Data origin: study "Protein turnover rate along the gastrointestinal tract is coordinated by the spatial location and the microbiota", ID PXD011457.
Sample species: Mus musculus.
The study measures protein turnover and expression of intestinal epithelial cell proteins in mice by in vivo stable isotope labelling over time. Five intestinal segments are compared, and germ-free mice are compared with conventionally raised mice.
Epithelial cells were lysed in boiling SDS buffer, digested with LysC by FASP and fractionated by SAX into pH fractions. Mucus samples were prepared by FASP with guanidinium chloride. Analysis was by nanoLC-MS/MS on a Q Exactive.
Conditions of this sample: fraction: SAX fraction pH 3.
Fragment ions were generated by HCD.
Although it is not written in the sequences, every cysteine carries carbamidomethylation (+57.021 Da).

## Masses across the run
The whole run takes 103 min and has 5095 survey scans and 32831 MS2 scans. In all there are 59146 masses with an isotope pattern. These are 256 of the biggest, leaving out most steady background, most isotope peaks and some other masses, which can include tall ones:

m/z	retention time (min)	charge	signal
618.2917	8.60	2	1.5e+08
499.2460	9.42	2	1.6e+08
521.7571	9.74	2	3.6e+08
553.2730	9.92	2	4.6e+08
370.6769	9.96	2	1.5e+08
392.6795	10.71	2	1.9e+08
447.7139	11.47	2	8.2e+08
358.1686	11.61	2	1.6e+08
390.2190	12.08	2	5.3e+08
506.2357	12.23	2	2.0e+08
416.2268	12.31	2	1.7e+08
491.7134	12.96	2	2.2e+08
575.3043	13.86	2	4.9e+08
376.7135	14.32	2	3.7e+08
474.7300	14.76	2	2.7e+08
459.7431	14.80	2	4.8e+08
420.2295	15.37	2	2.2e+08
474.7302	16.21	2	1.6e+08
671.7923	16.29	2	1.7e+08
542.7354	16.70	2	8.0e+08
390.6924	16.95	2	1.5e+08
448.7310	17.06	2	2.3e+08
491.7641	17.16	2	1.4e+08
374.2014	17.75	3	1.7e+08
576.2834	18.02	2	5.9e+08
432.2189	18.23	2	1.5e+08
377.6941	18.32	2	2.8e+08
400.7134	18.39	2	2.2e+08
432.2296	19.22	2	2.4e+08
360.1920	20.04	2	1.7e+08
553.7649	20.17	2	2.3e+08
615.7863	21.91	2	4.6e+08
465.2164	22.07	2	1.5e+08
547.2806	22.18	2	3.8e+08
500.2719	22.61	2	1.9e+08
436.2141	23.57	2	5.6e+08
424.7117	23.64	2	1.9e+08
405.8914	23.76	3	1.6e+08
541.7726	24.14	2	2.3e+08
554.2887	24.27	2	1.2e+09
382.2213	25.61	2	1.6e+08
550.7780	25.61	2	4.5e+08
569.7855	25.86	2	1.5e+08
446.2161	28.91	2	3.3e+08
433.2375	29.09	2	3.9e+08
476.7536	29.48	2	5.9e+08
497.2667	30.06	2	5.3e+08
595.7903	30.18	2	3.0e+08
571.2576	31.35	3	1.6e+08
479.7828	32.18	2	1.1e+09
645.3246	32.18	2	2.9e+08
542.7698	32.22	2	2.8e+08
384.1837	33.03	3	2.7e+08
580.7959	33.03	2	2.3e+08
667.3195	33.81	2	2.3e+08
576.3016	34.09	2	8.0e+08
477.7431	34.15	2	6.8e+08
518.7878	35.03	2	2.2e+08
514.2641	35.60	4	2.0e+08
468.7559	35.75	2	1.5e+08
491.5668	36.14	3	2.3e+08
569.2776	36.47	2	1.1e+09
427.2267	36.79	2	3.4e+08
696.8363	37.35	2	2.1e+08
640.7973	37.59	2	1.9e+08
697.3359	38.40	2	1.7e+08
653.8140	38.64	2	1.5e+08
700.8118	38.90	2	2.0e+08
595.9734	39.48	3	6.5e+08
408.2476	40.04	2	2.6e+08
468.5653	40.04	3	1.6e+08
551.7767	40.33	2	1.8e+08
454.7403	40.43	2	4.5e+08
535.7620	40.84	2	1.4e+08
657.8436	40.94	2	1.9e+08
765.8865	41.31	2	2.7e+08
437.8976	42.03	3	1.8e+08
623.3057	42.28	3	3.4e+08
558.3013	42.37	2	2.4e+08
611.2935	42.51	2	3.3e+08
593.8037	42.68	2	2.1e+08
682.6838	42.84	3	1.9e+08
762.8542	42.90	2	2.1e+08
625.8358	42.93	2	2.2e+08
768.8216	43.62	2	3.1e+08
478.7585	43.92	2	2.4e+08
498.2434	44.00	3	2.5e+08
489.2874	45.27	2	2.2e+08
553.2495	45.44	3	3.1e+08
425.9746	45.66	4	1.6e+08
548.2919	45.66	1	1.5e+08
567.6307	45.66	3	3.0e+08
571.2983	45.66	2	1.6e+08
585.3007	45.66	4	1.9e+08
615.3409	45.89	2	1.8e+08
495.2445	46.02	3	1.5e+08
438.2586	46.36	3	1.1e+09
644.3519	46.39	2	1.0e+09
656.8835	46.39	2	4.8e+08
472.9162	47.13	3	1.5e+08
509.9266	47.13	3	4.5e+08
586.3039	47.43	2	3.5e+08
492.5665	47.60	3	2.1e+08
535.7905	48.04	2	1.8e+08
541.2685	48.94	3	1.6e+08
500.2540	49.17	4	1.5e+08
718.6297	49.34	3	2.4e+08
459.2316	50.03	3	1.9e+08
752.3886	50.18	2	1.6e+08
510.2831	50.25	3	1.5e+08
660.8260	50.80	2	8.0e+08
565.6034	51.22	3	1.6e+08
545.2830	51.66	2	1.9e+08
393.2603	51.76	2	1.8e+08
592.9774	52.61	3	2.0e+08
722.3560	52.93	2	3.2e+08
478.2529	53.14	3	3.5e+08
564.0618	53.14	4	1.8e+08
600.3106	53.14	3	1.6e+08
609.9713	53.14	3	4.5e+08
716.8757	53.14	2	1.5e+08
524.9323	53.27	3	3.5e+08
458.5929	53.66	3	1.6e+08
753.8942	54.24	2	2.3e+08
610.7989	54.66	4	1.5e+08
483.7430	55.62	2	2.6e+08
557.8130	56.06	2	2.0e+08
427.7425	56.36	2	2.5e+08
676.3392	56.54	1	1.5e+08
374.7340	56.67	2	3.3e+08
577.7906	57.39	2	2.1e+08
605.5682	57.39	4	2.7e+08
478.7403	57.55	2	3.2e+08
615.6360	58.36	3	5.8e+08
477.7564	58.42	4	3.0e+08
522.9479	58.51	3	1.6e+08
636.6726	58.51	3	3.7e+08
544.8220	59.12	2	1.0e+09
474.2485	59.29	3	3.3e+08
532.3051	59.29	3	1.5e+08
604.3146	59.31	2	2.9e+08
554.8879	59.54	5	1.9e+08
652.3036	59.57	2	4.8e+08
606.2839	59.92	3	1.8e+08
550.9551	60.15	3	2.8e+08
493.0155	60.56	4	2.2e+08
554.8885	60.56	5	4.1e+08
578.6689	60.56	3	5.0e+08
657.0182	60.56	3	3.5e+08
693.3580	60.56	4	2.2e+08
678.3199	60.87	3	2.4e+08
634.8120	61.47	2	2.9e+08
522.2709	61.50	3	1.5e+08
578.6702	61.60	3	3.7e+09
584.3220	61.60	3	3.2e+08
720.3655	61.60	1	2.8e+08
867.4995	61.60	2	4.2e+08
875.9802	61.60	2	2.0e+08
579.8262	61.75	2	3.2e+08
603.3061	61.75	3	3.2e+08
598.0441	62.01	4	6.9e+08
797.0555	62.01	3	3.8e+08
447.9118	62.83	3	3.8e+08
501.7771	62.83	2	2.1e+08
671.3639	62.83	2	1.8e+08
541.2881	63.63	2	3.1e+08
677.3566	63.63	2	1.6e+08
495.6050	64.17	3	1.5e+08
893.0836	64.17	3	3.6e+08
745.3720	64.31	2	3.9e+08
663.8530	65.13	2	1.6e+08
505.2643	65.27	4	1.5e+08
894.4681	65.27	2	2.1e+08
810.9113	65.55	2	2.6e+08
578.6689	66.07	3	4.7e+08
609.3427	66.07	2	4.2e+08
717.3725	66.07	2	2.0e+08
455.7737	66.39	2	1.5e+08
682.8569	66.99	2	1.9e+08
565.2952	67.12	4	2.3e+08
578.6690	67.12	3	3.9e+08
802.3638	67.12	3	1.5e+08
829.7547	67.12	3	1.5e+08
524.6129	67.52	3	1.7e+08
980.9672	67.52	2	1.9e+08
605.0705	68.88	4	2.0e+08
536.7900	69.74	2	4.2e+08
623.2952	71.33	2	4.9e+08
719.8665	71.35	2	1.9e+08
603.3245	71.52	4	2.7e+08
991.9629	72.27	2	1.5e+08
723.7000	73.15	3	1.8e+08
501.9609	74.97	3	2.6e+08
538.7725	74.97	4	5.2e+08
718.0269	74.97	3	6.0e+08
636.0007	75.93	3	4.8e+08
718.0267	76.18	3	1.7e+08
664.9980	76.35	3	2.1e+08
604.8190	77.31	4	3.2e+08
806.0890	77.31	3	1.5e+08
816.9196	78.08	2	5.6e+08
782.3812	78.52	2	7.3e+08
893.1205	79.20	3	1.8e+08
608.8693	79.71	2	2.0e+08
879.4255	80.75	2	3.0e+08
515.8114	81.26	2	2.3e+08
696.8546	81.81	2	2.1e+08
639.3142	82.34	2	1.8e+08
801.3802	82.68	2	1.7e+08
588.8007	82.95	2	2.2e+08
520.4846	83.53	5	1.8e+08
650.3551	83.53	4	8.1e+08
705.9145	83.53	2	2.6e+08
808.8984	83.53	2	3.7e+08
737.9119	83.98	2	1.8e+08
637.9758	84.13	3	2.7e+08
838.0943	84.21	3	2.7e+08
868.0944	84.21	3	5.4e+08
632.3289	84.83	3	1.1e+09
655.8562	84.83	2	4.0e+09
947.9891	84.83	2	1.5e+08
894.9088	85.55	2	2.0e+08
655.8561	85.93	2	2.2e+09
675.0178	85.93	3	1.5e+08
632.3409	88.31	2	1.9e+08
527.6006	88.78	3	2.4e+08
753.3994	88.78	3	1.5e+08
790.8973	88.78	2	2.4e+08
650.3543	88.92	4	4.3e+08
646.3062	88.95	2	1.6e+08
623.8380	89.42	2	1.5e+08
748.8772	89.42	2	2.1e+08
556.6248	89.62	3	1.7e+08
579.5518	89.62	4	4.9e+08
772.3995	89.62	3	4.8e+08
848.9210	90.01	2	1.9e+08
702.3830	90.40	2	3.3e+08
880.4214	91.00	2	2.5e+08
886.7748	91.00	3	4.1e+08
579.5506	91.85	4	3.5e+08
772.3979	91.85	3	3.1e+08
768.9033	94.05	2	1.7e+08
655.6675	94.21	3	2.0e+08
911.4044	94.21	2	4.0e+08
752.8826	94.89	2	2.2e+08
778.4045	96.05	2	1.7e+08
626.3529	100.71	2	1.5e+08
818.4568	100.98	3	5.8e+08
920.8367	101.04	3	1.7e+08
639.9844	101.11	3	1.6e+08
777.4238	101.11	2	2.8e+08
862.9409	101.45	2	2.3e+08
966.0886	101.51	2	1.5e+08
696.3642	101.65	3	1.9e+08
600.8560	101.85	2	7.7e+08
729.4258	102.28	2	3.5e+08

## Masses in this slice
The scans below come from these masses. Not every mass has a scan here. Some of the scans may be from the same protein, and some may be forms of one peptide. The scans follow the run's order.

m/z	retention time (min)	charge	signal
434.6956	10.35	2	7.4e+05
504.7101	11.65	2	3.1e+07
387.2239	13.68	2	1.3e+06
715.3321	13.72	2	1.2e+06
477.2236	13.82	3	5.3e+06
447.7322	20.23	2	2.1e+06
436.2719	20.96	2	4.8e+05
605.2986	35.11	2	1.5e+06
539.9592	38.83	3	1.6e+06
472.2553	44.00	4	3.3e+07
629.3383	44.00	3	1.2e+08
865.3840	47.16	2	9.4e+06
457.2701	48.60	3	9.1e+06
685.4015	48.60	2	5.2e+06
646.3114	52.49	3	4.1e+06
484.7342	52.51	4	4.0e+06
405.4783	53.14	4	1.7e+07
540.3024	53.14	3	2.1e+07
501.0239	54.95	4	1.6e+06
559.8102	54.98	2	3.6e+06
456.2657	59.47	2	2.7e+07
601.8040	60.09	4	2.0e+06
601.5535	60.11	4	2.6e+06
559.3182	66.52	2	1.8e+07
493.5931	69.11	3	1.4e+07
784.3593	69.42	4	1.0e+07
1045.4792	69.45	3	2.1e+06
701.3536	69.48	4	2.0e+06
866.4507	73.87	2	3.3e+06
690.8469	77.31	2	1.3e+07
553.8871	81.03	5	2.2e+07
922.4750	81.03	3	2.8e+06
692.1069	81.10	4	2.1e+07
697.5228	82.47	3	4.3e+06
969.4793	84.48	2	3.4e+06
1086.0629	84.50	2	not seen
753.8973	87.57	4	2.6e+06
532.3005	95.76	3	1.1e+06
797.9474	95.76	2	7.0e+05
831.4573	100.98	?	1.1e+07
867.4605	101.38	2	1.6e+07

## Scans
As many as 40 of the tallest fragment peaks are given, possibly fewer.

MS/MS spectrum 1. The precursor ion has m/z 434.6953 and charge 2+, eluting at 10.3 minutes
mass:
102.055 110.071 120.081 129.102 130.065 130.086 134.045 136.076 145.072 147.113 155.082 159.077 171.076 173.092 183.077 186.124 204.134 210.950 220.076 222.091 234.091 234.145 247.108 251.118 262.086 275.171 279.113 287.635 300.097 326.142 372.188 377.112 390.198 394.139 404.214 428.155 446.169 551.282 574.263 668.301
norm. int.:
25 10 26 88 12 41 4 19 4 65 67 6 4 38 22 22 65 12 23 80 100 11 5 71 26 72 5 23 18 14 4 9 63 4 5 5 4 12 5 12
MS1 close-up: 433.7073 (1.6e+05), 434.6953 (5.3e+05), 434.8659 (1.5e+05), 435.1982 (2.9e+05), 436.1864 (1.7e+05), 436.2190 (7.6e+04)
Top candidate: TGM[+15.9949]GSGSAGK - 0.90
Protein: C2 domain-containing protein 5 (C2cd5, Q7TPS5)
What each peak is: y1-H2O = 129.102, y1-NH3 = 130.086, y1 = 147.113, b2 = 159.077, y2-H2O = 186.124, y2 = 204.134, GM[+15.9949]G internal = 262.086, y3 = 275.171

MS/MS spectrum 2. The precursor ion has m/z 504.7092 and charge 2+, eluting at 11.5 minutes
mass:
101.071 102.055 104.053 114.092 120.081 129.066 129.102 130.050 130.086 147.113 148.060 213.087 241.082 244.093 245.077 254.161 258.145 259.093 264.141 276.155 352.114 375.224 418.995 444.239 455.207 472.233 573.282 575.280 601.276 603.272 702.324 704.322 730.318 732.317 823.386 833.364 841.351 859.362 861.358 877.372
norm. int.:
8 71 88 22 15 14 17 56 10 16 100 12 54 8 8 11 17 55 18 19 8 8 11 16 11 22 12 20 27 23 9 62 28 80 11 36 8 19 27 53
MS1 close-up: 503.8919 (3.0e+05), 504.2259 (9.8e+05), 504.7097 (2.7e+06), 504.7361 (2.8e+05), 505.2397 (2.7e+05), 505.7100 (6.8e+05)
Top candidate: MPRSMEEE - 0.99
Protein: Voltage-gated monoatomic cation channel TMEM109 (Tmem109, Q3UBX0)
What each peak is: imm. E = 102.055, imm. M = 104.053, y1-H2O = 130.050, y1 = 148.060, PR internal = 254.161, y2-H2O = 259.093, a4 = 444.239, b4-NH3 = 455.207, b4 = 472.233, a5 = 575.280, PRSME internal = 601.276, b5 = 603.272, a6 = 704.322, PRSMEE internal = 730.318, b6 = 732.317, a7 = 833.364, y7-H2O = 859.362, b7 = 861.358, y7 = 877.372

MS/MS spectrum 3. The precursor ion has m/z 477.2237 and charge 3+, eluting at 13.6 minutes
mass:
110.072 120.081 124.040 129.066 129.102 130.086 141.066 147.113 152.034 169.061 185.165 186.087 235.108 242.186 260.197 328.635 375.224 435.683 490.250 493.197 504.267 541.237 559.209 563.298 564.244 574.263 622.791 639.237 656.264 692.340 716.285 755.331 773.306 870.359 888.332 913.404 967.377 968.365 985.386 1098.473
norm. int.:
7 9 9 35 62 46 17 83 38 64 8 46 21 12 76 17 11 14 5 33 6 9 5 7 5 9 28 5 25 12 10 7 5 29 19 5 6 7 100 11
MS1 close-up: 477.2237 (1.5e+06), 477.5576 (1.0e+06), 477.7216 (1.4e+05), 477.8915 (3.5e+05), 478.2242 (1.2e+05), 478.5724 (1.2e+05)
Top candidate: GQPGDRDDVDDLK - 0.99
Protein: Nucleoprotein TPR (Tpr, F6ZDS4)
What each peak is: y1-H2O = 129.102, y1-NH3 = 130.086, y1 = 147.113, b2-NH3 = 169.061, b2 = 186.087, y2-H2O = 242.186, y2 = 260.197, y3 = 375.224, y4 = 490.250, PGDRD internal = 541.237, y10++ = 574.263, y11++ = 622.791, PGDRDD internal = 656.264

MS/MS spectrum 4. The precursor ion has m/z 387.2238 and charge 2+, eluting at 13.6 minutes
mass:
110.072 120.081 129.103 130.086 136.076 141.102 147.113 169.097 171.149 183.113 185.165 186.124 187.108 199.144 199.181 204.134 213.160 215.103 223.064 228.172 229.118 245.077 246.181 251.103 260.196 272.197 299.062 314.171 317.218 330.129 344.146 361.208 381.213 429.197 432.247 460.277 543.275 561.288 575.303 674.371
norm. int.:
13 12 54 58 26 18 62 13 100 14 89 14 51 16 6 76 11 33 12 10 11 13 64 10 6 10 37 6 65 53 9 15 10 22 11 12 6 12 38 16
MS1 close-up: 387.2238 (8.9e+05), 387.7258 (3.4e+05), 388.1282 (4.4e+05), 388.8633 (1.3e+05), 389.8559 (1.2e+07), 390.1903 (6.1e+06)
Top candidate: VVDVDVK - 0.99
Protein: Kinesin-like protein KIF3B (Kif3b, Q61771)
What each peak is: y1-H2O = 129.103, y1-NH3 = 130.086, y1 = 147.113, a2 = 171.149, b2 = 199.144, y2-H2O = 228.172, y2 = 246.181, b3 = 314.171, DVD internal = 330.129, y3 = 361.208, VDVD internal = 429.197, y4 = 460.277, y5 = 575.303, y6 = 674.371

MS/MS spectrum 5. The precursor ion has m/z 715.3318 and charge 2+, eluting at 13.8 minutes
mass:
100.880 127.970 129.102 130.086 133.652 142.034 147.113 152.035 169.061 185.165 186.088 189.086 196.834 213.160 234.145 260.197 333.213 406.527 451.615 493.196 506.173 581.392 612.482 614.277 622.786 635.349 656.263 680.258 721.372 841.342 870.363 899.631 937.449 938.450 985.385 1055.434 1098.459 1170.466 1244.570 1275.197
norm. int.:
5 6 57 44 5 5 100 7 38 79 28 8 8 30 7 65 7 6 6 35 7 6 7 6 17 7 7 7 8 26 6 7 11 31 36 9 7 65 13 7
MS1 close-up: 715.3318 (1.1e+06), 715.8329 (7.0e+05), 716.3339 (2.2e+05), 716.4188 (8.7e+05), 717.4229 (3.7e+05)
The same neutral mass as scan 3, at another charge and at about the same time. Recurring here: scan 3's b2, y1, y2 and y11++.
Top candidate: GQPGDRDDVDDLK - 0.90
Protein: Nucleoprotein TPR (Tpr, F6ZDS4)
What each peak is: y1-H2O = 129.102, y1-NH3 = 130.086, y1 = 147.113, b2-NH3 = 169.061, b2 = 186.088, y2 = 260.197, y11-NH3++ = 614.277, y11++ = 622.786, PGDRDD internal = 656.263, b8 = 841.342, b10 = 1055.434, b11 = 1170.466, y11 = 1244.570

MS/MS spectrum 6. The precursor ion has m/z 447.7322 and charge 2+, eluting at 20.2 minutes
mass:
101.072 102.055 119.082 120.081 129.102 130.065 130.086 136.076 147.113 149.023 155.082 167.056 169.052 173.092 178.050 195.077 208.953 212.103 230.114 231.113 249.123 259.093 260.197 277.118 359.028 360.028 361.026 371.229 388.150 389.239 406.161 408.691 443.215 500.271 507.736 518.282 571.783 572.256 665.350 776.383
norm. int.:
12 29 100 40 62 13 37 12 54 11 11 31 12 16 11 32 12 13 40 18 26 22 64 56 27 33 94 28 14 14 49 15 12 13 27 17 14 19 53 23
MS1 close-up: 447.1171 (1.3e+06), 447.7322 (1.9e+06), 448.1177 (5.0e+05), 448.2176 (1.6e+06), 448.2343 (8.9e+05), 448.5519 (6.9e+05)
Top candidate: TQFEELK - 0.99
Protein: Nucleoprotein TPR (Tpr, F6ZDS4)
What each peak is: imm. Q = 101.072, imm. E = 102.055, imm. F = 120.081, y1-H2O = 129.102, y1-NH3 = 130.086, y1 = 147.113, b2-H2O = 212.103, b2 = 230.114, y2 = 260.197, y3-H2O = 371.229, FEE-H2O internal = 388.150, y3 = 389.239, FEE internal = 406.161, y4-H2O = 500.271, y4 = 518.282, y5 = 665.350, y6-NH3 = 776.383

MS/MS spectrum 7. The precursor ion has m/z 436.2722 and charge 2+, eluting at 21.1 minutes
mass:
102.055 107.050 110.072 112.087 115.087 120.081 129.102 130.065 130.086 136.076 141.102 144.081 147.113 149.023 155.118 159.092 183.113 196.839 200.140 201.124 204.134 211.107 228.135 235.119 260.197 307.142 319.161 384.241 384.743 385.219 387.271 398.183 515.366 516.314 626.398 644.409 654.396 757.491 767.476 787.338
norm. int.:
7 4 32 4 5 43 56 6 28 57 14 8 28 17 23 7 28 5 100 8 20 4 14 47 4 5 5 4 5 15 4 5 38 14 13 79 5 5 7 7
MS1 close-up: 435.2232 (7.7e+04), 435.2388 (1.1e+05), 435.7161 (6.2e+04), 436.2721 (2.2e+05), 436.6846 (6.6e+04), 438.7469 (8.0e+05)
Top candidate: NIEVRLK - 0.90
Protein: Nucleoprotein TPR (Tpr, F6ZDS4)
What each peak is: imm. E = 102.055, imm. R-NH3 = 112.087, y1-H2O = 129.102, y1-NH3 = 130.086, y1 = 147.113, a2 = 200.140, b2-NH3 = 211.107, b2 = 228.135, y2 = 260.197, EVR internal = 385.219, y4 = 515.366, y5-H2O = 626.398, y5 = 644.409, y6 = 757.491

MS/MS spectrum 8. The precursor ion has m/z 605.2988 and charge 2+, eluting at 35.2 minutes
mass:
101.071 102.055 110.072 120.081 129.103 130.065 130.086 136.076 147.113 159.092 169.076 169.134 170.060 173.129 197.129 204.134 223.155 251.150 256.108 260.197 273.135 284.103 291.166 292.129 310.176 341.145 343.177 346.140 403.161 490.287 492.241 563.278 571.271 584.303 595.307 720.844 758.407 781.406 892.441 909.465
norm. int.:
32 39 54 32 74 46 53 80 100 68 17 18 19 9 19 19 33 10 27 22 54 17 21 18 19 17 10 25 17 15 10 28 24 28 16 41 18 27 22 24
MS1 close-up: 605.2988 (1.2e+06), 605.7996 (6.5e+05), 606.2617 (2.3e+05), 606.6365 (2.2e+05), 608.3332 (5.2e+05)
Top candidate: NWQYQETIK - 0.99
Protein: 26S proteasome non-ATPase regulatory subunit 6 (Psmd6, Q99JI4)
What each peak is: imm. Q = 101.071, imm. E = 102.055, y1-H2O = 129.103, y1-NH3 = 130.086, imm. Y = 136.076, y1 = 147.113, imm. W = 159.092, y2 = 260.197, a2 = 273.135, b2-NH3 = 284.103, y4 = 490.287, y6 = 781.406, y7-NH3 = 892.441, y7 = 909.465

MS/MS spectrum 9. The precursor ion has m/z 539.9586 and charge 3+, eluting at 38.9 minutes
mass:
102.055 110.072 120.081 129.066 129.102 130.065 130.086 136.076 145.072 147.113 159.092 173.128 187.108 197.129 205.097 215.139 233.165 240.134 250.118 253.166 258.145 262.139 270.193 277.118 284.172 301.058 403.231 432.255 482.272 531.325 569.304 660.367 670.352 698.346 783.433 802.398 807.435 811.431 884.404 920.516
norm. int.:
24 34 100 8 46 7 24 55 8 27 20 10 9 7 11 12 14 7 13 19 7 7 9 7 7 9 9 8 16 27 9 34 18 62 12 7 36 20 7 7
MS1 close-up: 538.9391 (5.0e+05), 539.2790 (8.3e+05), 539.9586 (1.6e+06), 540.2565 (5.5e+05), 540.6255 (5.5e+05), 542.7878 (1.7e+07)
Top candidate: IRPDSELFEVREK - 0.99
Protein: Golgin subfamily A member 1 (Golga1, Q9CW79)
What each peak is: imm. E = 102.055, imm. F = 120.081, y1-H2O = 129.102, y1-NH3 = 130.086, y1 = 147.113, b2-NH3 = 253.166, y2-H2O = 258.145, b2 = 270.193, FE internal = 277.118, y3 = 432.255, b4 = 482.272, y4 = 531.325, b5 = 569.304, y5 = 660.367, a6 = 670.352, b6 = 698.346, a7 = 783.433, y6 = 807.435, b7 = 811.431, y7 = 920.516

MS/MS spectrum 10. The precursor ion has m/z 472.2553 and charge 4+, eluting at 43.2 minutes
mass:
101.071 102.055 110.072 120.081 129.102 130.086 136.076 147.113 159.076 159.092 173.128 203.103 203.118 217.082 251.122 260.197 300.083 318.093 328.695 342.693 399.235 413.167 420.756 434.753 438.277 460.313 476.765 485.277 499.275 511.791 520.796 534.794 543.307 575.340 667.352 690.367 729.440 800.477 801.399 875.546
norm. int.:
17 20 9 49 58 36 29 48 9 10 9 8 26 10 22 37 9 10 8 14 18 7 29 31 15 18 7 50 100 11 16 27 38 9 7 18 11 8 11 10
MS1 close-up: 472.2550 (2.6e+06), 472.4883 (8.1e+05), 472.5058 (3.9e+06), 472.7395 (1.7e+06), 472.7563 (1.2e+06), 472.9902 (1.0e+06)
Top candidate: RIERELAEAQDDSILK - 0.99
Protein: ATP synthase F(0) complex subunit e, mitochondrial (Atp5me, Q06185)
What each peak is: imm. Q = 101.071, imm. E = 102.055, y1-H2O = 129.102, y1-NH3 = 130.086, y1 = 147.113, y2 = 260.197, DDS-H2O internal = 300.083, DDS internal = 318.093, b5++ = 342.693, b3 = 399.235, b7++ = 434.753, y4 = 460.313, b8++ = 499.275, b9++ = 534.794, y5 = 575.340, b5-NH3 = 667.352, y6 = 690.367, y7-NH3 = 801.399

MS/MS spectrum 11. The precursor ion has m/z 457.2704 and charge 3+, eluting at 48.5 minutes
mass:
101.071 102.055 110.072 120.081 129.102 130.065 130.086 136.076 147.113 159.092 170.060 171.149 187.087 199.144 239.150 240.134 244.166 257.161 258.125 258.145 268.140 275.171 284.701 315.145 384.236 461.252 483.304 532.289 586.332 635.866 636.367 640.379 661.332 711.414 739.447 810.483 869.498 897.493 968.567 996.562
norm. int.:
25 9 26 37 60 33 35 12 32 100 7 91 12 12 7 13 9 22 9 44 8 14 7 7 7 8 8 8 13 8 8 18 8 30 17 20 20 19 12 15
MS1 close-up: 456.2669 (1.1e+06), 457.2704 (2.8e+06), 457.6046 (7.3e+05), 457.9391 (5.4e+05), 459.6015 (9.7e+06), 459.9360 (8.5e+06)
Top candidate: VVQRLLEAWQK - 0.99
Protein: ATP-binding cassette sub-family C member 3 (Abcc3, B2RX12)
What each peak is: imm. Q = 101.071, imm. E = 102.055, y1-H2O = 129.102, y1-NH3 = 130.086, y1 = 147.113, imm. W = 159.092, a2 = 171.149, b2 = 199.144, y2-H2O = 257.161, AW internal = 258.125, y2-NH3 = 258.145, y2 = 275.171, WQ internal = 315.145, VQR internal = 384.236, y3 = 461.252, b4 = 483.304, y4 = 532.289, y9++ = 586.332, y10++ = 635.866, y10++ 13C = 636.367, y5 = 661.332

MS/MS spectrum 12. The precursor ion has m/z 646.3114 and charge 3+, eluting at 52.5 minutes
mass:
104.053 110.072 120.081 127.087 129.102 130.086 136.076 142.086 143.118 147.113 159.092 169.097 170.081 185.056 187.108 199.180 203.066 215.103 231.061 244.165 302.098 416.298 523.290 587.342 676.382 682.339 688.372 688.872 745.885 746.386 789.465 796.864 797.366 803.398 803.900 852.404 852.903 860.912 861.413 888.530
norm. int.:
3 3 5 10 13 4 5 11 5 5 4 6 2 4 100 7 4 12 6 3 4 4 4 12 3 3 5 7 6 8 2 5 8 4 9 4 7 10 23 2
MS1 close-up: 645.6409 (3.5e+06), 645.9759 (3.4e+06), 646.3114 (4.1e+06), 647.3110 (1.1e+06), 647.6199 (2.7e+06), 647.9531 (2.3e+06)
Top candidate: DVDDDSDERVLMERLK with an M+2 precursor - 0.99
Protein: ATP-binding cassette sub-family F member 1 (Abcf1, Q6P542)
What each peak is: imm. M = 104.053, y1-H2O = 129.102, y1-NH3 = 130.086, y1 = 147.113, DS-H2O internal = 185.056, a2 = 187.108, DS internal = 203.066, b2 = 215.103, DD internal = 231.061, y3 = 416.298, y9++ = 587.342, y5 = 676.382, y11++ = 688.372, y11++ 13C = 688.872, y12++ = 745.885, y12++ 13C = 746.386, y6 = 789.465, y13++ = 803.398, y13++ 13C = 803.900, y14-NH3++ = 852.404, y14-NH3++ 13C = 852.903, y14++ = 860.912, y14++ 13C = 861.413, y7 = 888.530

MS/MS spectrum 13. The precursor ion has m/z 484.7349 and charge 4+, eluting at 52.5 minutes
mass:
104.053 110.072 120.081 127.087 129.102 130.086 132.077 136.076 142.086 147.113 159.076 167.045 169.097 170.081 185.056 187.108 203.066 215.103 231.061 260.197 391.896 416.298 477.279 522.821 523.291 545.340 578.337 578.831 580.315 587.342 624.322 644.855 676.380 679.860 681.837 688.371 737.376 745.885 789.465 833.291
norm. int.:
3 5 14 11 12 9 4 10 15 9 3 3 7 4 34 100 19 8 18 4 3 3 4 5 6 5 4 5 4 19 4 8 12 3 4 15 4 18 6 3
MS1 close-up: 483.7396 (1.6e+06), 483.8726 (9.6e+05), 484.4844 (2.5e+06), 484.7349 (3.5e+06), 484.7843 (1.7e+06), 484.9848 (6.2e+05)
Top candidate: DVDDDSDERVLMERLK with an M+1 precursor - 0.99
Protein: ATP-binding cassette sub-family F member 1 (Abcf1, Q6P542)
What each peak is: imm. M = 104.053, y1-H2O = 129.102, y1-NH3 = 130.086, y1 = 147.113, DS-H2O internal = 185.056, a2 = 187.108, DS internal = 203.066, b2 = 215.103, DD internal = 231.061, y2 = 260.197, y9+++ = 391.896, y3 = 416.298, y8++ = 522.821, y4 = 545.340, y9-H2O++ = 578.337, y9-NH3++ = 578.831, y9++ = 587.342, y10++ = 644.855, y5 = 676.380, y11-NH3++ = 679.860, y11++ = 688.371, y12-NH3++ = 737.376, y12++ = 745.885, y6 = 789.465

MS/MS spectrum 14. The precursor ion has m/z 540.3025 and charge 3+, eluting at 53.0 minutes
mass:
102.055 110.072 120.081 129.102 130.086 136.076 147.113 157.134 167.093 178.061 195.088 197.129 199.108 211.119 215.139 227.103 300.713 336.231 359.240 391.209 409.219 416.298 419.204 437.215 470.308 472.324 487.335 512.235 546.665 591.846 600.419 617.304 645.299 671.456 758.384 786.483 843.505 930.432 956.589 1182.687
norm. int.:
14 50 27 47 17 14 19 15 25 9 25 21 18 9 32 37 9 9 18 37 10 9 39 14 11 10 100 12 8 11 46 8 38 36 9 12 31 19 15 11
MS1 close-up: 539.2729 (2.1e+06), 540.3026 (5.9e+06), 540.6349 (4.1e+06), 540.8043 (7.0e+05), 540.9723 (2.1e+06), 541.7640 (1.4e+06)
Top candidate: ELGHPEIGDAIARLK - 0.99
Protein: Farnesyl pyrophosphate synthase (Fdps, Q920E5)
What each peak is: a1 = 102.055, imm. H = 110.072, y1-H2O = 129.102, y1-NH3 = 130.086, y1 = 147.113, GH-CO internal = 167.093, GH internal = 195.088, PE-CO internal = 199.108, a2 = 215.139, PE internal = 227.103, y5++ = 300.713, y6++ = 336.231, a4 = 409.219, y3 = 416.298, b4-H2O = 419.204, b4 = 437.215, y4-NH3 = 470.308, y4 = 487.335, PEIGD internal = 512.235, y11++ = 591.846, y5 = 600.419, b6-H2O = 645.299, y6 = 671.456, b7-H2O = 758.384, y7 = 786.483, y8 = 843.505, b9-H2O = 930.432, y9 = 956.589, y11 = 1182.687

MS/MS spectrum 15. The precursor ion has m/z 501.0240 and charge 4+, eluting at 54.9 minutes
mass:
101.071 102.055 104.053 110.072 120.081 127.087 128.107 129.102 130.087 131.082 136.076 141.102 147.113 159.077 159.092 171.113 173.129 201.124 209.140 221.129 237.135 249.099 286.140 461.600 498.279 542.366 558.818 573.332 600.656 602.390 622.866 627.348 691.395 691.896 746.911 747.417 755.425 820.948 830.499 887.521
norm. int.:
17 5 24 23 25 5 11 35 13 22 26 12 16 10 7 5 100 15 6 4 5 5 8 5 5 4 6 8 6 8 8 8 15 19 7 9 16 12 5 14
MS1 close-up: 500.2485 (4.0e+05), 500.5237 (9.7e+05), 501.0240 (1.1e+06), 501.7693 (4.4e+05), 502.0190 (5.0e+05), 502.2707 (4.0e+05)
Top candidate: TVSAMQHVLQRTIRCAK with an M+2 precursor - 0.90
Protein: Pyridoxal kinase (Pdxk, Q8K183)
What each peak is: imm. Q = 101.071, imm. M = 104.053, imm. H = 110.072, y1-H2O = 129.102, y1-NH3 = 130.087, SA-CO internal = 131.082, y1 = 147.113, SA internal = 159.077, a2 = 173.129, b2 = 201.124, HV-CO internal = 209.140, HV internal = 237.135, y9++ = 573.332, y10++ = 622.866, y11++ = 691.395, y11++ 13C = 691.896, y12-NH3++ = 746.911, y12-NH3++ 13C = 747.417, y12++ = 755.425, y13++ = 820.948

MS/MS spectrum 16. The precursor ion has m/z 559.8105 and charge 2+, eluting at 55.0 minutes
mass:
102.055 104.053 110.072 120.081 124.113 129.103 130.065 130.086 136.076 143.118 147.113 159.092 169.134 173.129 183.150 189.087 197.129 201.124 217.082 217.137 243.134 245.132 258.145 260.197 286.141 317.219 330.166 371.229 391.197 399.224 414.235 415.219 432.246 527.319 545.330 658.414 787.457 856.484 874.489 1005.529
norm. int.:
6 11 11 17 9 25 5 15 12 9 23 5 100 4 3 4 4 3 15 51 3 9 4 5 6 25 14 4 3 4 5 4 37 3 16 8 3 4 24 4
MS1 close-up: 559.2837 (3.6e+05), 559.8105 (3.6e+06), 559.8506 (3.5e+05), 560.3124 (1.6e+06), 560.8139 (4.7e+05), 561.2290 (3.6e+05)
Top candidate: LMSEILN[+0.9840]GIK - 0.99
Protein: ATP-binding cassette sub-family C member 3 (Abcc3, B2RX12)
What each peak is: imm. E = 102.055, imm. M = 104.053, y1-H2O = 129.103, y1-NH3 = 130.086, y1 = 147.113, SE-CO internal = 189.087, SE internal = 217.082, a2 = 217.137, EI internal = 243.134, b2 = 245.132, y2 = 260.197, LN[+0.9840]G internal = 286.141, y3 = 317.219, SEI internal = 330.166, ILN[+0.9840]G internal = 399.224, y4-H2O = 414.235, y4-NH3 = 415.219, y4 = 432.246, y5 = 545.330, y6 = 658.414, y7 = 787.457, y8-H2O = 856.484, y8 = 874.489, y9 = 1005.529

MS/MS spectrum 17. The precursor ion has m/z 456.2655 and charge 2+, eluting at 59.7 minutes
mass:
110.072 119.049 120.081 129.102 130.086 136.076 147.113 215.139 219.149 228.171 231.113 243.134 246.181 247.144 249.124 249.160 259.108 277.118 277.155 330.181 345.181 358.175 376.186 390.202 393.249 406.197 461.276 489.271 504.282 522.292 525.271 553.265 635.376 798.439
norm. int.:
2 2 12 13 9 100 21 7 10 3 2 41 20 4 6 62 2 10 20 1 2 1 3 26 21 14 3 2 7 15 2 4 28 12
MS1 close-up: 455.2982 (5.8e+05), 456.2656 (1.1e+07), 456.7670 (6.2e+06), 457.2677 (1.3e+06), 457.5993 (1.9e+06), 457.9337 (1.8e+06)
Top candidate: LYIEFVK - 0.99
Protein: Malectin (Mlec, Q6ZQI3)
What each peak is: imm. F = 120.081, y1-H2O = 129.102, y1-NH3 = 130.086, imm. Y = 136.076, y1 = 147.113, IE-CO internal = 215.139, FV-CO internal = 219.149, y2-H2O = 228.171, IE internal = 243.134, y2 = 246.181, FV internal = 247.144, EF-CO internal = 249.124, a2 = 249.160, EF-H2O internal = 259.108, EF internal = 277.118, b2 = 277.155, EFV-H2O internal = 358.175, EFV internal = 376.186, IEF internal = 390.202, y3 = 393.249, YIE internal = 406.197, IEFV internal = 489.271, y4-H2O = 504.282, y4 = 522.292, YIEF internal = 553.265, y5 = 635.376, y6 = 798.439

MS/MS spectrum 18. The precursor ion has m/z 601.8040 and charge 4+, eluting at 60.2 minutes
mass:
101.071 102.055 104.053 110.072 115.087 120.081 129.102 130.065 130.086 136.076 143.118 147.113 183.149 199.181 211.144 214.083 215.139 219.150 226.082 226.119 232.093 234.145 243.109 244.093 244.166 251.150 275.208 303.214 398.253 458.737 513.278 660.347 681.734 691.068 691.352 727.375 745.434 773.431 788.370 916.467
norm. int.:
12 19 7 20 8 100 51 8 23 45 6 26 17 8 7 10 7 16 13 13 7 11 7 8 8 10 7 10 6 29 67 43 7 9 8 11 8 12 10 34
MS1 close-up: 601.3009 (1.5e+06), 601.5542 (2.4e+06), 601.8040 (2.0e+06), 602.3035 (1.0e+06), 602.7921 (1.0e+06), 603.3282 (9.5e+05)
Top candidate: RIQDFLNQNELDPQCVERK with an M+2 precursor - 0.90
Protein: ATP-binding cassette sub-family C member 3 (Abcc3, B2RX12)
What each peak is: imm. Q = 101.071, imm. E = 102.055, imm. F = 120.081, y1-H2O = 129.102, y1-NH3 = 130.086, y1 = 147.113, PQ internal = 226.119, NQ internal = 243.109, QD internal = 244.093, y2 = 303.214, b3 = 398.253, y7++ = 458.737, b4 = 513.278, b5 = 660.347, y5 = 691.352, a6 = 745.434, b6 = 773.431, y7 = 916.467

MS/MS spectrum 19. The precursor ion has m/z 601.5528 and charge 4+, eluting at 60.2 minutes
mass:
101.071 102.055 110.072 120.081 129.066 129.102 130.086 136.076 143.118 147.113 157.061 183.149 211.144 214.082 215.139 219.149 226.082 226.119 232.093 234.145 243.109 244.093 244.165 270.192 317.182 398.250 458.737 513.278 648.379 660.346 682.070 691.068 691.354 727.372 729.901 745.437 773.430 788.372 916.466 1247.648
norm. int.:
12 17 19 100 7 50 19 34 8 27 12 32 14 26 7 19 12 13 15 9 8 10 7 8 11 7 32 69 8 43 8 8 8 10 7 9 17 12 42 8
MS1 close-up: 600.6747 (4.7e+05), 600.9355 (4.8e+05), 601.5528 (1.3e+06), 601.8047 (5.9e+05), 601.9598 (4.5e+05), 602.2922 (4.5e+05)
Top candidate: RIQDFLNQNELDPQCVERK with an M+1 precursor - 0.85
Protein: ATP-binding cassette sub-family C member 3 (Abcc3, B2RX12)
What each peak is: imm. Q = 101.071, imm. E = 102.055, imm. F = 120.081, y1-H2O = 129.102, y1-NH3 = 130.086, y1 = 147.113, PQ internal = 226.119, NQ internal = 243.109, QD internal = 244.093, b2 = 270.192, b3 = 398.250, y7++ = 458.737, b4 = 513.278, b5 = 660.346, y5 = 691.354, a6 = 745.437, b6 = 773.430, y7 = 916.466

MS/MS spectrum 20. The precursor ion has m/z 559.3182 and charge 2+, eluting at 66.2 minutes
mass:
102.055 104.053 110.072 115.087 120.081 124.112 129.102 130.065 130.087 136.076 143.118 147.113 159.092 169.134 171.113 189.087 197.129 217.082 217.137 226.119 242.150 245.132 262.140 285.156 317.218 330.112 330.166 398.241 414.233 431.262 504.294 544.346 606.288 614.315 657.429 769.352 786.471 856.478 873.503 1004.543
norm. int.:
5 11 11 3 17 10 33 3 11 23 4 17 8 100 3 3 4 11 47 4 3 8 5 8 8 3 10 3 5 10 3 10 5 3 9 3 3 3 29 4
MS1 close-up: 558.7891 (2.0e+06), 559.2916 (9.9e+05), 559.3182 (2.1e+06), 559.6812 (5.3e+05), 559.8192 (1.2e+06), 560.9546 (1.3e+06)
Against scan 16, the neutral mass is about 0.98 Da lighter. The peaks in common include that scan's b2, y1 and y3. Moved by the same mass: scan 16's y4 to 431.262, y5 to 544.346, y6 to 657.429, y7 to 786.471, y8 to 873.503.
Top candidate: LMSEILNGIK - 0.99
Protein: ATP-binding cassette sub-family C member 3 (Abcc3, B2RX12)
What each peak is: imm. E = 102.055, imm. M = 104.053, y1-H2O = 129.102, y1-NH3 = 130.087, y1 = 147.113, a2 = 217.137, b2 = 245.132, LNG internal = 285.156, y3 = 317.218, SEI internal = 330.166, ILNG internal = 398.241, y4-NH3 = 414.233, y4 = 431.262, y5 = 544.346, y6 = 657.429, y7 = 786.471, y8-NH3 = 856.478, y8 = 873.503, y9 = 1004.543

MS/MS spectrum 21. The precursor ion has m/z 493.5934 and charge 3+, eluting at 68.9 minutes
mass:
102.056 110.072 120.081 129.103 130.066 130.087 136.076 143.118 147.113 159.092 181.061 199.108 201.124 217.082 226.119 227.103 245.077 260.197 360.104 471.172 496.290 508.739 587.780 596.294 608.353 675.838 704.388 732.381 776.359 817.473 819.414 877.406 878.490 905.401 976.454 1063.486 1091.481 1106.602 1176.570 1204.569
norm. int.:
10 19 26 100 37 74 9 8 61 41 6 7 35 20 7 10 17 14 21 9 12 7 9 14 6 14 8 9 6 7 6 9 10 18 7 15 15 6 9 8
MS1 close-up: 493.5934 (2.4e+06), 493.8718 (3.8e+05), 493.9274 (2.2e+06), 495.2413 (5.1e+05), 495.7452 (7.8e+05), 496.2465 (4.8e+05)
Top candidate: KDEDLFREWLK - 0.99
Protein: Barrier-to-autointegration factor (Banf1, O54962)
What each peak is: imm. E = 102.056, imm. F = 120.081, y1-H2O = 129.103, y1-NH3 = 130.087, y1 = 147.113, imm. W = 159.092, DE-CO internal = 217.082, b2-H2O = 226.119, b2-NH3 = 227.103, DE internal = 245.077, y2 = 260.197, DED internal = 360.104, b4-NH3 = 471.172, y7++ = 496.290, b8-NH3++ = 508.739, y10++ = 675.838, y6 = 878.490, y8 = 1106.602

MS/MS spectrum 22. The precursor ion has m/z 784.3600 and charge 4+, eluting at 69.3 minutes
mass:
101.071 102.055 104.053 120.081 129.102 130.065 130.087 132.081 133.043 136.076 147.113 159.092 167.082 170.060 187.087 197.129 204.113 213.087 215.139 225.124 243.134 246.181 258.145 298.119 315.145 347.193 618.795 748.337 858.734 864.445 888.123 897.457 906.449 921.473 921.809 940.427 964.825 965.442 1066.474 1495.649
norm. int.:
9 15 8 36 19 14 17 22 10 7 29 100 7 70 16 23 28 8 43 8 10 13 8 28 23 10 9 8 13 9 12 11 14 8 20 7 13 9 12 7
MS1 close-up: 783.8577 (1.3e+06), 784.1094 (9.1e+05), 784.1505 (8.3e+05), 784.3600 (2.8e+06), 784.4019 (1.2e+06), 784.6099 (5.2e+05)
Top candidate: WQMNPYDRGSAFAIGSDGLCCQSREVK with an M+2 precursor - 0.90
Protein: ATP-dependent RNA helicase DDX1 (Ddx1, Q91VR5)
What each peak is: imm. Q = 101.071, imm. E = 102.055, imm. M = 104.053, imm. F = 120.081, y1-H2O = 129.102, y1-NH3 = 130.087, imm. C(cam) = 133.043, imm. Y = 136.076, y1 = 147.113, imm. W = 159.092, y2 = 246.181, IGS internal = 258.145, b2-NH3 = 298.119, b2 = 315.145, y10++ = 618.795, y13++ = 748.337, y7 = 906.449, y8 = 1066.474, y13 = 1495.649

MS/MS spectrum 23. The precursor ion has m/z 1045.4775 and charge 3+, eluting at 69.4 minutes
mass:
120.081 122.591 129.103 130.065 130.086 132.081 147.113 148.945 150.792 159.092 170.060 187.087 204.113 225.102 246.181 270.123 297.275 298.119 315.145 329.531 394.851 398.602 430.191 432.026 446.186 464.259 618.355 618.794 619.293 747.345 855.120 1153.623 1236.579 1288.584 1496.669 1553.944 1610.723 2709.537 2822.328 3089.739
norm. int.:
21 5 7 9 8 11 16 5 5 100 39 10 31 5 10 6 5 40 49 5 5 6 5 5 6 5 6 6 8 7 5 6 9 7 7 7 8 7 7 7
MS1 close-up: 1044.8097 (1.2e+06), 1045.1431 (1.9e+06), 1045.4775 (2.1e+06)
Top candidate: WQMNPYDRGSAFAIGSDGLCCQSREVK with an M+2 precursor - 0.60
Protein: ATP-dependent RNA helicase DDX1 (Ddx1, Q91VR5), if the peptide is right
What each peak is: imm. F = 120.081, y1-H2O = 129.103, y1-NH3 = 130.086, y1 = 147.113, imm. W = 159.092, y2 = 246.181, b2-NH3 = 298.119, b2 = 315.145, b3 = 446.186, y5 = 618.355, y10++ = 618.794, y10++ 13C = 619.293, y10 = 1236.579

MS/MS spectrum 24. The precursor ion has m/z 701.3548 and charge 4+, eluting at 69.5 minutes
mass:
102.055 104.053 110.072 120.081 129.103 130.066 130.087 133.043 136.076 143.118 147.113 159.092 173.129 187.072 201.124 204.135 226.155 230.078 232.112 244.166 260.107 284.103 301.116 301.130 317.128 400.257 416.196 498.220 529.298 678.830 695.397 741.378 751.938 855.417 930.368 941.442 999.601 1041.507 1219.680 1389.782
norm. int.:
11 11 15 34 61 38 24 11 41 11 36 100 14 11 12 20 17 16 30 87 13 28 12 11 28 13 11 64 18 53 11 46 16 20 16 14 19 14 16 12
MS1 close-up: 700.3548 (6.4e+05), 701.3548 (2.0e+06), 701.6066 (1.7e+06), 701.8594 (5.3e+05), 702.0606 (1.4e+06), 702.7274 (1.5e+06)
Top candidate: ATKDPSRVGDSQNPLLSDGDLSTMIGK - 0.60
Protein: Transcription initiation factor IIB (Gtf2b, P62915), if the peptide is right
What each peak is: imm. M = 104.053, y1-H2O = 129.103, y1-NH3 = 130.087, y1 = 147.113, y2 = 204.135, b13++ = 678.830

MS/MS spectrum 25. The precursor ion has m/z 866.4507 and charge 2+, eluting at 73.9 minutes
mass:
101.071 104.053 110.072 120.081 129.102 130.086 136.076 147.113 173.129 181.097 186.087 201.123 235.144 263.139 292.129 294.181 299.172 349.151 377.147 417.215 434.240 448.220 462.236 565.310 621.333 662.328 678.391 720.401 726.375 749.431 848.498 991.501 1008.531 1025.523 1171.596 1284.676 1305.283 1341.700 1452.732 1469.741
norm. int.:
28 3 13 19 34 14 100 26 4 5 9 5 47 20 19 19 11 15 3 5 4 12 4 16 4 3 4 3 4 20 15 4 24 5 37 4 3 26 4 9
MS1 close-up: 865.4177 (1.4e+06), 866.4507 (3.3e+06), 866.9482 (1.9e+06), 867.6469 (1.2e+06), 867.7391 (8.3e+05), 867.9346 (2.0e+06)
Top candidate: VYQGLYCVAIRDFK - 0.99
Protein: 26S proteasome non-ATPase regulatory subunit 6 (Psmd6, Q99JI4)
What each peak is: imm. Q = 101.071, imm. F = 120.081, y1-H2O = 129.102, y1-NH3 = 130.086, imm. Y = 136.076, y1 = 147.113, QG internal = 186.087, a2 = 235.144, b2 = 263.139, YQ internal = 292.129, y2 = 294.181, QGL internal = 299.172, YQG internal = 349.151, b4 = 448.220, YQGL internal = 462.236, y4 = 565.310, y5 = 678.391, y12-H2O++ = 726.375, y6 = 749.431, y7 = 848.498, y8-NH3 = 991.501, y8 = 1008.531, y9 = 1171.596, y10 = 1284.676, y11 = 1341.700, y12-NH3 = 1452.732

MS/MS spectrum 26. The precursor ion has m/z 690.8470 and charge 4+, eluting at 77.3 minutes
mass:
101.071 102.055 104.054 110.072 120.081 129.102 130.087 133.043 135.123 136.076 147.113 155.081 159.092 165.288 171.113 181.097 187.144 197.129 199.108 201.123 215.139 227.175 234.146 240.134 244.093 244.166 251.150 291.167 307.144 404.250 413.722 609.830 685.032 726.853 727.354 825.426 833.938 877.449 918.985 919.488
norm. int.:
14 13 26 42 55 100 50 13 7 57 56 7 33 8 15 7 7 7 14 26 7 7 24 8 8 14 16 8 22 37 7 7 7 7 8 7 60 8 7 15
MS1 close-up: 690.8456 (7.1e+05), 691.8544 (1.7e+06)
Top candidate: MTSIRQHLEETTQKAESQLLECK - 0.60
Protein: Nucleoprotein TPR (Tpr, F6ZDS4), if the peptide is right
What each peak is: imm. Q = 101.071, imm. E = 102.055, imm. M = 104.054, imm. H = 110.072, y1-H2O = 129.102, y1-NH3 = 130.087, imm. C(cam) = 133.043, y1 = 147.113, y2 = 307.144, y7 = 877.449

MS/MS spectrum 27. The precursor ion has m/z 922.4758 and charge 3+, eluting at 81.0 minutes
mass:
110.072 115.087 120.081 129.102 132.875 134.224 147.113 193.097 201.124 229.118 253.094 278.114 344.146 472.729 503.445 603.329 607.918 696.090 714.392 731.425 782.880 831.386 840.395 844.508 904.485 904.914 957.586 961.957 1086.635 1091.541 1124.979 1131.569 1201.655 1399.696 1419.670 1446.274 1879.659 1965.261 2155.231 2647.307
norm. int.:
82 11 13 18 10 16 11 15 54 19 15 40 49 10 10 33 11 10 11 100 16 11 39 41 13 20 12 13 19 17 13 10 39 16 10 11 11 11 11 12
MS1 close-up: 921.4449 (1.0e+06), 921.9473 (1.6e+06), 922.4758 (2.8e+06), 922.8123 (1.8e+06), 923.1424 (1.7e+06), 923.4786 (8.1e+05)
Top candidate: DLDIFDRVGHSTAHDEIIPMSIRK - 0.90
Protein: Malectin (Mlec, Q6ZQI3)
What each peak is: imm. H = 110.072, imm. F = 120.081, y1-H2O = 129.102, y1 = 147.113, a2 = 201.124, b2 = 229.118, HD internal = 253.094, b3 = 344.146, y6-NH3 = 714.392, y6 = 731.425, b14++ = 782.880, b15-H2O++ = 831.386, b15++ = 840.395, y7 = 844.508, b16++ = 904.914, y8 = 957.586, y9 = 1086.635, y10 = 1201.655

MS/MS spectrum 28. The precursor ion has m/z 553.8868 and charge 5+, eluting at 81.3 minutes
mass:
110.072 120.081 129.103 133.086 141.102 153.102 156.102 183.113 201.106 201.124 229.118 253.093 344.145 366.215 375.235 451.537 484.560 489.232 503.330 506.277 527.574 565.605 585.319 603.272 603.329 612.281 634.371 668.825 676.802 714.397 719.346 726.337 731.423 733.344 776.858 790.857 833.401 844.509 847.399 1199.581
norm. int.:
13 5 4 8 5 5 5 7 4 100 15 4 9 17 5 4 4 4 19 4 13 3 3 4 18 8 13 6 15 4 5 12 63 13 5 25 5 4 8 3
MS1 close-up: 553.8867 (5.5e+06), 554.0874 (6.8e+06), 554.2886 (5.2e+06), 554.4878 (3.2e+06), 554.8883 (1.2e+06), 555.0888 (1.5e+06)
Same neutral mass as scan 27, in a different charge state and at about the same time. The peaks in common include that scan's b2, b3, y6 and y7.
Top candidate: DLDIFDRVGHSTAHDEIIPMSIRK - 0.90
Protein: Malectin (Mlec, Q6ZQI3)
What each peak is: imm. H = 110.072, imm. F = 120.081, y1-H2O = 129.103, a2 = 201.124, b2 = 229.118, HD internal = 253.093, b3 = 344.145, y6++ = 366.215, y4 = 503.330, PMSIR internal = 585.319, y5 = 634.371, y6-NH3 = 714.397, y6 = 731.423, y7 = 844.509

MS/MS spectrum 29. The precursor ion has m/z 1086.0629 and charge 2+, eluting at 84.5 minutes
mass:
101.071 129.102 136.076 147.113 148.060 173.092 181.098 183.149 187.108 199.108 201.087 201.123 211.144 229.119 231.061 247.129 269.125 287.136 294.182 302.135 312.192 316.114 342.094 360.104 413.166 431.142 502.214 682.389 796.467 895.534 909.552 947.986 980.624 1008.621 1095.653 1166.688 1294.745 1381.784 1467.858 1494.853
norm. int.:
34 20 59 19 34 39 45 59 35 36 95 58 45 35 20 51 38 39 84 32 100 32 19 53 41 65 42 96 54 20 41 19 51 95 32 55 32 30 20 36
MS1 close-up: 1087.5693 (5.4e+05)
Top candidate: LPTISQRIVSAQSLAEDDVE - 0.99
Protein: Mitochondrial import receptor subunit TOM20 homolog (Tomm20, Q9DCC8)
What each peak is: imm. Q = 101.071, y1 = 148.060, AE-CO internal = 173.092, PT-H2O internal = 181.098, a2 = 183.149, VS internal = 187.108, PT internal = 199.108, AE internal = 201.087, IS internal = 201.123, b2 = 211.144, y2-H2O = 229.119, DD internal = 231.061, y2 = 247.129, SAQ-H2O internal = 269.125, SAQ internal = 287.136, b3-H2O = 294.182, b3 = 312.192, AED internal = 316.114, EDD-H2O internal = 342.094, EDD internal = 360.104, AEDD internal = 431.142, b13-H2O++ = 682.389, b7 = 796.467, b8 = 909.552, a9 = 980.624, b9 = 1008.621, b10 = 1095.653, b11 = 1166.688, b12 = 1294.745, b13 = 1381.784, b14 = 1494.853

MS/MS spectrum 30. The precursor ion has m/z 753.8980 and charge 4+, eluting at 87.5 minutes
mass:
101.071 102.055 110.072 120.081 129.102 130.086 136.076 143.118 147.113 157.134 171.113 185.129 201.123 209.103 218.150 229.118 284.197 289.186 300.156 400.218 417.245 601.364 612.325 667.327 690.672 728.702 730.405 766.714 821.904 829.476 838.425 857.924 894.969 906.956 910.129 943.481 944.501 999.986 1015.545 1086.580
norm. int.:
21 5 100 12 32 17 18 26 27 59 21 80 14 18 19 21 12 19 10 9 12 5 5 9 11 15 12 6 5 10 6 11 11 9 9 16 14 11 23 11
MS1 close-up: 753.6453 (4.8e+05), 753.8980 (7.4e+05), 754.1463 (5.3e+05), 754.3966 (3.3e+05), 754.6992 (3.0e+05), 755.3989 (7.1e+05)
Top candidate: IAVEAQNKYERELMLHAADVEALQAAK with an M+1 precursor - 0.99
Protein: Nucleoprotein TPR (Tpr, F6ZDS4)
What each peak is: imm. Q = 101.071, imm. E = 102.055, imm. H = 110.072, y1-H2O = 129.102, y1-NH3 = 130.086, imm. Y = 136.076, AV-CO internal = 143.118, y1 = 147.113, a2 = 157.134, AV internal = 171.113, b2 = 185.129, y2-NH3 = 201.123, HA internal = 209.103, y2 = 218.150, VE internal = 229.118, b3 = 284.197, y3 = 289.186, AVE internal = 300.156, y4-NH3 = 400.218, y4 = 417.245, y6 = 601.364, y7 = 730.405, y8 = 829.476, b14++ = 838.425, b15++ = 894.969, y24+++ = 910.129, y9 = 944.501, y10 = 1015.545, y11 = 1086.580

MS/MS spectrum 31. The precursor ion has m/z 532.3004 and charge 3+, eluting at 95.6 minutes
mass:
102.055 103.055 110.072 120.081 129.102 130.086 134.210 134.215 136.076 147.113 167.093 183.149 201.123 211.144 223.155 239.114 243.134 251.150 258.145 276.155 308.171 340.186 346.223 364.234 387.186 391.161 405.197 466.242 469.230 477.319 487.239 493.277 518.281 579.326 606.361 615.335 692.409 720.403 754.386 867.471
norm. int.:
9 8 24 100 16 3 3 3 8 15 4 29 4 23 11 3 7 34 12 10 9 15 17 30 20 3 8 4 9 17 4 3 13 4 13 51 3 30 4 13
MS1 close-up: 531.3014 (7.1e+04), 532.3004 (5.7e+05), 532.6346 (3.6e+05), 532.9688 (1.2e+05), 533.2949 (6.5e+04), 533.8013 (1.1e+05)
Top candidate: HLIIENFIPLEEK - 0.99
Protein: Kinesin-like protein KIF3B (Kif3b, Q61771)
What each peak is: imm. E = 102.055, imm. H = 110.072, imm. F = 120.081, y1-H2O = 129.102, y1-NH3 = 130.086, y1 = 147.113, IP-CO internal = 183.149, IP internal = 211.144, a2 = 223.155, IE internal = 243.134, b2 = 251.150, y2-H2O = 258.145, y2 = 276.155, y5++ = 308.171, PLE internal = 340.186, b3-H2O = 346.223, b3 = 364.234, y3-H2O = 387.186, ENF internal = 391.161, y3 = 405.197, PLEE internal = 469.230, b4 = 477.319, y4 = 518.281, b5 = 606.361, y5 = 615.335, a6 = 692.409, b6 = 720.403, b7 = 867.471

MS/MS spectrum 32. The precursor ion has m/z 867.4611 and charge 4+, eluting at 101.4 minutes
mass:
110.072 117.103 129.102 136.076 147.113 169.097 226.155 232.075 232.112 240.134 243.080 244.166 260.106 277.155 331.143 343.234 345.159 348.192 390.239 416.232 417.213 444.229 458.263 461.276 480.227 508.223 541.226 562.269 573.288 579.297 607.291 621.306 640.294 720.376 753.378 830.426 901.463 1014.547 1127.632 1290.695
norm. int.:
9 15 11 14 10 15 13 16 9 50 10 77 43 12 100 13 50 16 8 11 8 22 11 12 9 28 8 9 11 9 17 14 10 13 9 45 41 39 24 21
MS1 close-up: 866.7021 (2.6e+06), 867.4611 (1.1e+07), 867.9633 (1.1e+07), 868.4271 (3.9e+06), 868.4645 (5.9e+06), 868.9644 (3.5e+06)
Top candidate: LYIEFVKGYYDNPKVCALYILAGTVDDVPK with an M+3 precursor - 0.85
Protein: Malectin (Mlec, Q6ZQI3)
What each peak is: y1-H2O = 129.102, imm. Y = 136.076, y1 = 147.113, y2-H2O = 226.155, y2 = 244.166, b2 = 277.155, VCA internal = 331.143, y3 = 343.234, CAL internal = 345.159, ALY internal = 348.192, b3 = 390.239, VCAL internal = 444.229, y4 = 458.263, ALYI internal = 461.276, CALY internal = 508.223, y5 = 573.288, y8 = 830.426, y9 = 901.463, y10 = 1014.547, y11 = 1127.632, y12 = 1290.695

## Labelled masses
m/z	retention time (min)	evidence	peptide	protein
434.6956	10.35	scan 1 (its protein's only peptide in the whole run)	TGM[+15.9949]GSGSAGK	C2cd5 (rests on one peptide)
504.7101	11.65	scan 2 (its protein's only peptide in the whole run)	MPRSMEEE	Tmem109 (rests on one peptide)
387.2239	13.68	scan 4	VVDVDVK	Kif3b
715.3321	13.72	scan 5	GQPGDRDDVDDLK	Tpr
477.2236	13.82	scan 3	GQPGDRDDVDDLK	Tpr
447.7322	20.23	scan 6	TQFEELK	Tpr
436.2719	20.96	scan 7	NIEVRLK	Tpr
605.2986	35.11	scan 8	NWQYQETIK	Psmd6
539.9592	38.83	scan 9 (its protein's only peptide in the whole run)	IRPDSELFEVREK	Golga1 (rests on one peptide)
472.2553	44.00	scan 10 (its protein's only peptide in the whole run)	RIERELAEAQDDSILK	Atp5me (rests on one peptide)
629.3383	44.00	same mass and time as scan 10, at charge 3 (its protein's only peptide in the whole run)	RIERELAEAQDDSILK	Atp5me (rests on one peptide)
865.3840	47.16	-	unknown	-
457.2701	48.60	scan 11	VVQRLLEAWQK	Abcc3
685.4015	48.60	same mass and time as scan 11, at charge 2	VVQRLLEAWQK	Abcc3
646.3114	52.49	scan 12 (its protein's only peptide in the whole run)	DVDDDSDERVLMERLK with an M+2 precursor	Abcf1 (rests on one peptide)
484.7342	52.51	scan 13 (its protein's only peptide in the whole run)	DVDDDSDERVLMERLK with an M+1 precursor	Abcf1 (rests on one peptide)
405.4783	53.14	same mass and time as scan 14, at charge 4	ELGHPEIGDAIARLK	Fdps
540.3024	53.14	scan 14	ELGHPEIGDAIARLK	Fdps
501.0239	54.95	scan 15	TVSAMQHVLQRTIRCAK with an M+2 precursor	Pdxk
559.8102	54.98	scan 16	LMSEILN[+0.9840]GIK	Abcc3
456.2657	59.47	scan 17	LYIEFVK	Mlec
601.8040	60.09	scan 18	RIQDFLNQNELDPQCVERK with an M+2 precursor	Abcc3
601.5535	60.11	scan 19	RIQDFLNQNELDPQCVERK with an M+1 precursor	Abcc3
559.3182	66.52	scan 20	LMSEILNGIK	Abcc3
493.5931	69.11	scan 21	KDEDLFREWLK	Banf1
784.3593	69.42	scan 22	WQMNPYDRGSAFAIGSDGLCCQSREVK with an M+2 precursor	Ddx1
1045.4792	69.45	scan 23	WQMNPYDRGSAFAIGSDGLCCQSREVK with an M+2 precursor (uncertain)	Ddx1, if the peptide is right
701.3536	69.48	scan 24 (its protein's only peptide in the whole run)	ATKDPSRVGDSQNPLLSDGDLSTMIGK (uncertain)	Gtf2b, if the peptide is right (rests on one peptide)
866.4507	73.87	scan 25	VYQGLYCVAIRDFK	Psmd6
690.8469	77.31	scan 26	MTSIRQHLEETTQKAESQLLECK (uncertain)	Tpr, if the peptide is right
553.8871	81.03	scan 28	DLDIFDRVGHSTAHDEIIPMSIRK	Mlec
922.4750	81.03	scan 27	DLDIFDRVGHSTAHDEIIPMSIRK	Mlec
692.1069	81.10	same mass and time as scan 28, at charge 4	DLDIFDRVGHSTAHDEIIPMSIRK	Mlec
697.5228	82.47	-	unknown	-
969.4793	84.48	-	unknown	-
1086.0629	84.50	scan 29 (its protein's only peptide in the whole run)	LPTISQRIVSAQSLAEDDVE	Tomm20 (rests on one peptide)
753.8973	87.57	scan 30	IAVEAQNKYERELMLHAADVEALQAAK with an M+1 precursor	Tpr
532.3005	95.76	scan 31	HLIIENFIPLEEK	Kif3b
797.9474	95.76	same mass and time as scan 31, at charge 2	HLIIENFIPLEEK	Kif3b
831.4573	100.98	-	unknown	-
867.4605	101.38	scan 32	LYIEFVKGYYDNPKVCALYILAGTVDDVPK with an M+3 precursor	Mlec

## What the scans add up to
- Scans 3, 5, 6, 7 and 30: 4 peptides of Nucleoprotein TPR (Tpr, F6ZDS4). These scans cover residues 1000-1012, 1063-1069, 1148-1174 and 1517-1523 of its 2431 residues. Scan 26 may belong here too.
- Scans 4 and 31: 2 peptides of Kinesin-like protein KIF3B (Kif3b, Q61771). These scans cover residues 31-37 and 584-596 of its 747 residues.
- Scans 8 and 25: 2 peptides of 26S proteasome non-ATPase regulatory subunit 6 (Psmd6, Q99JI4). These scans cover residues 182-195 and 363-371 of its 389 residues.
- Scans 11, 16, 18, 19 and 20: 3 peptides of ATP-binding cassette sub-family C member 3 (Abcc3, B2RX12). These scans cover residues 252-262, 489-498 and 600-618 of its 1523 residues.
- Scans 17, 27, 28 and 32: 3 peptides of Malectin (Mlec, Q6ZQI3). These scans cover residues 151-174 and 190-219 of its 291 residues.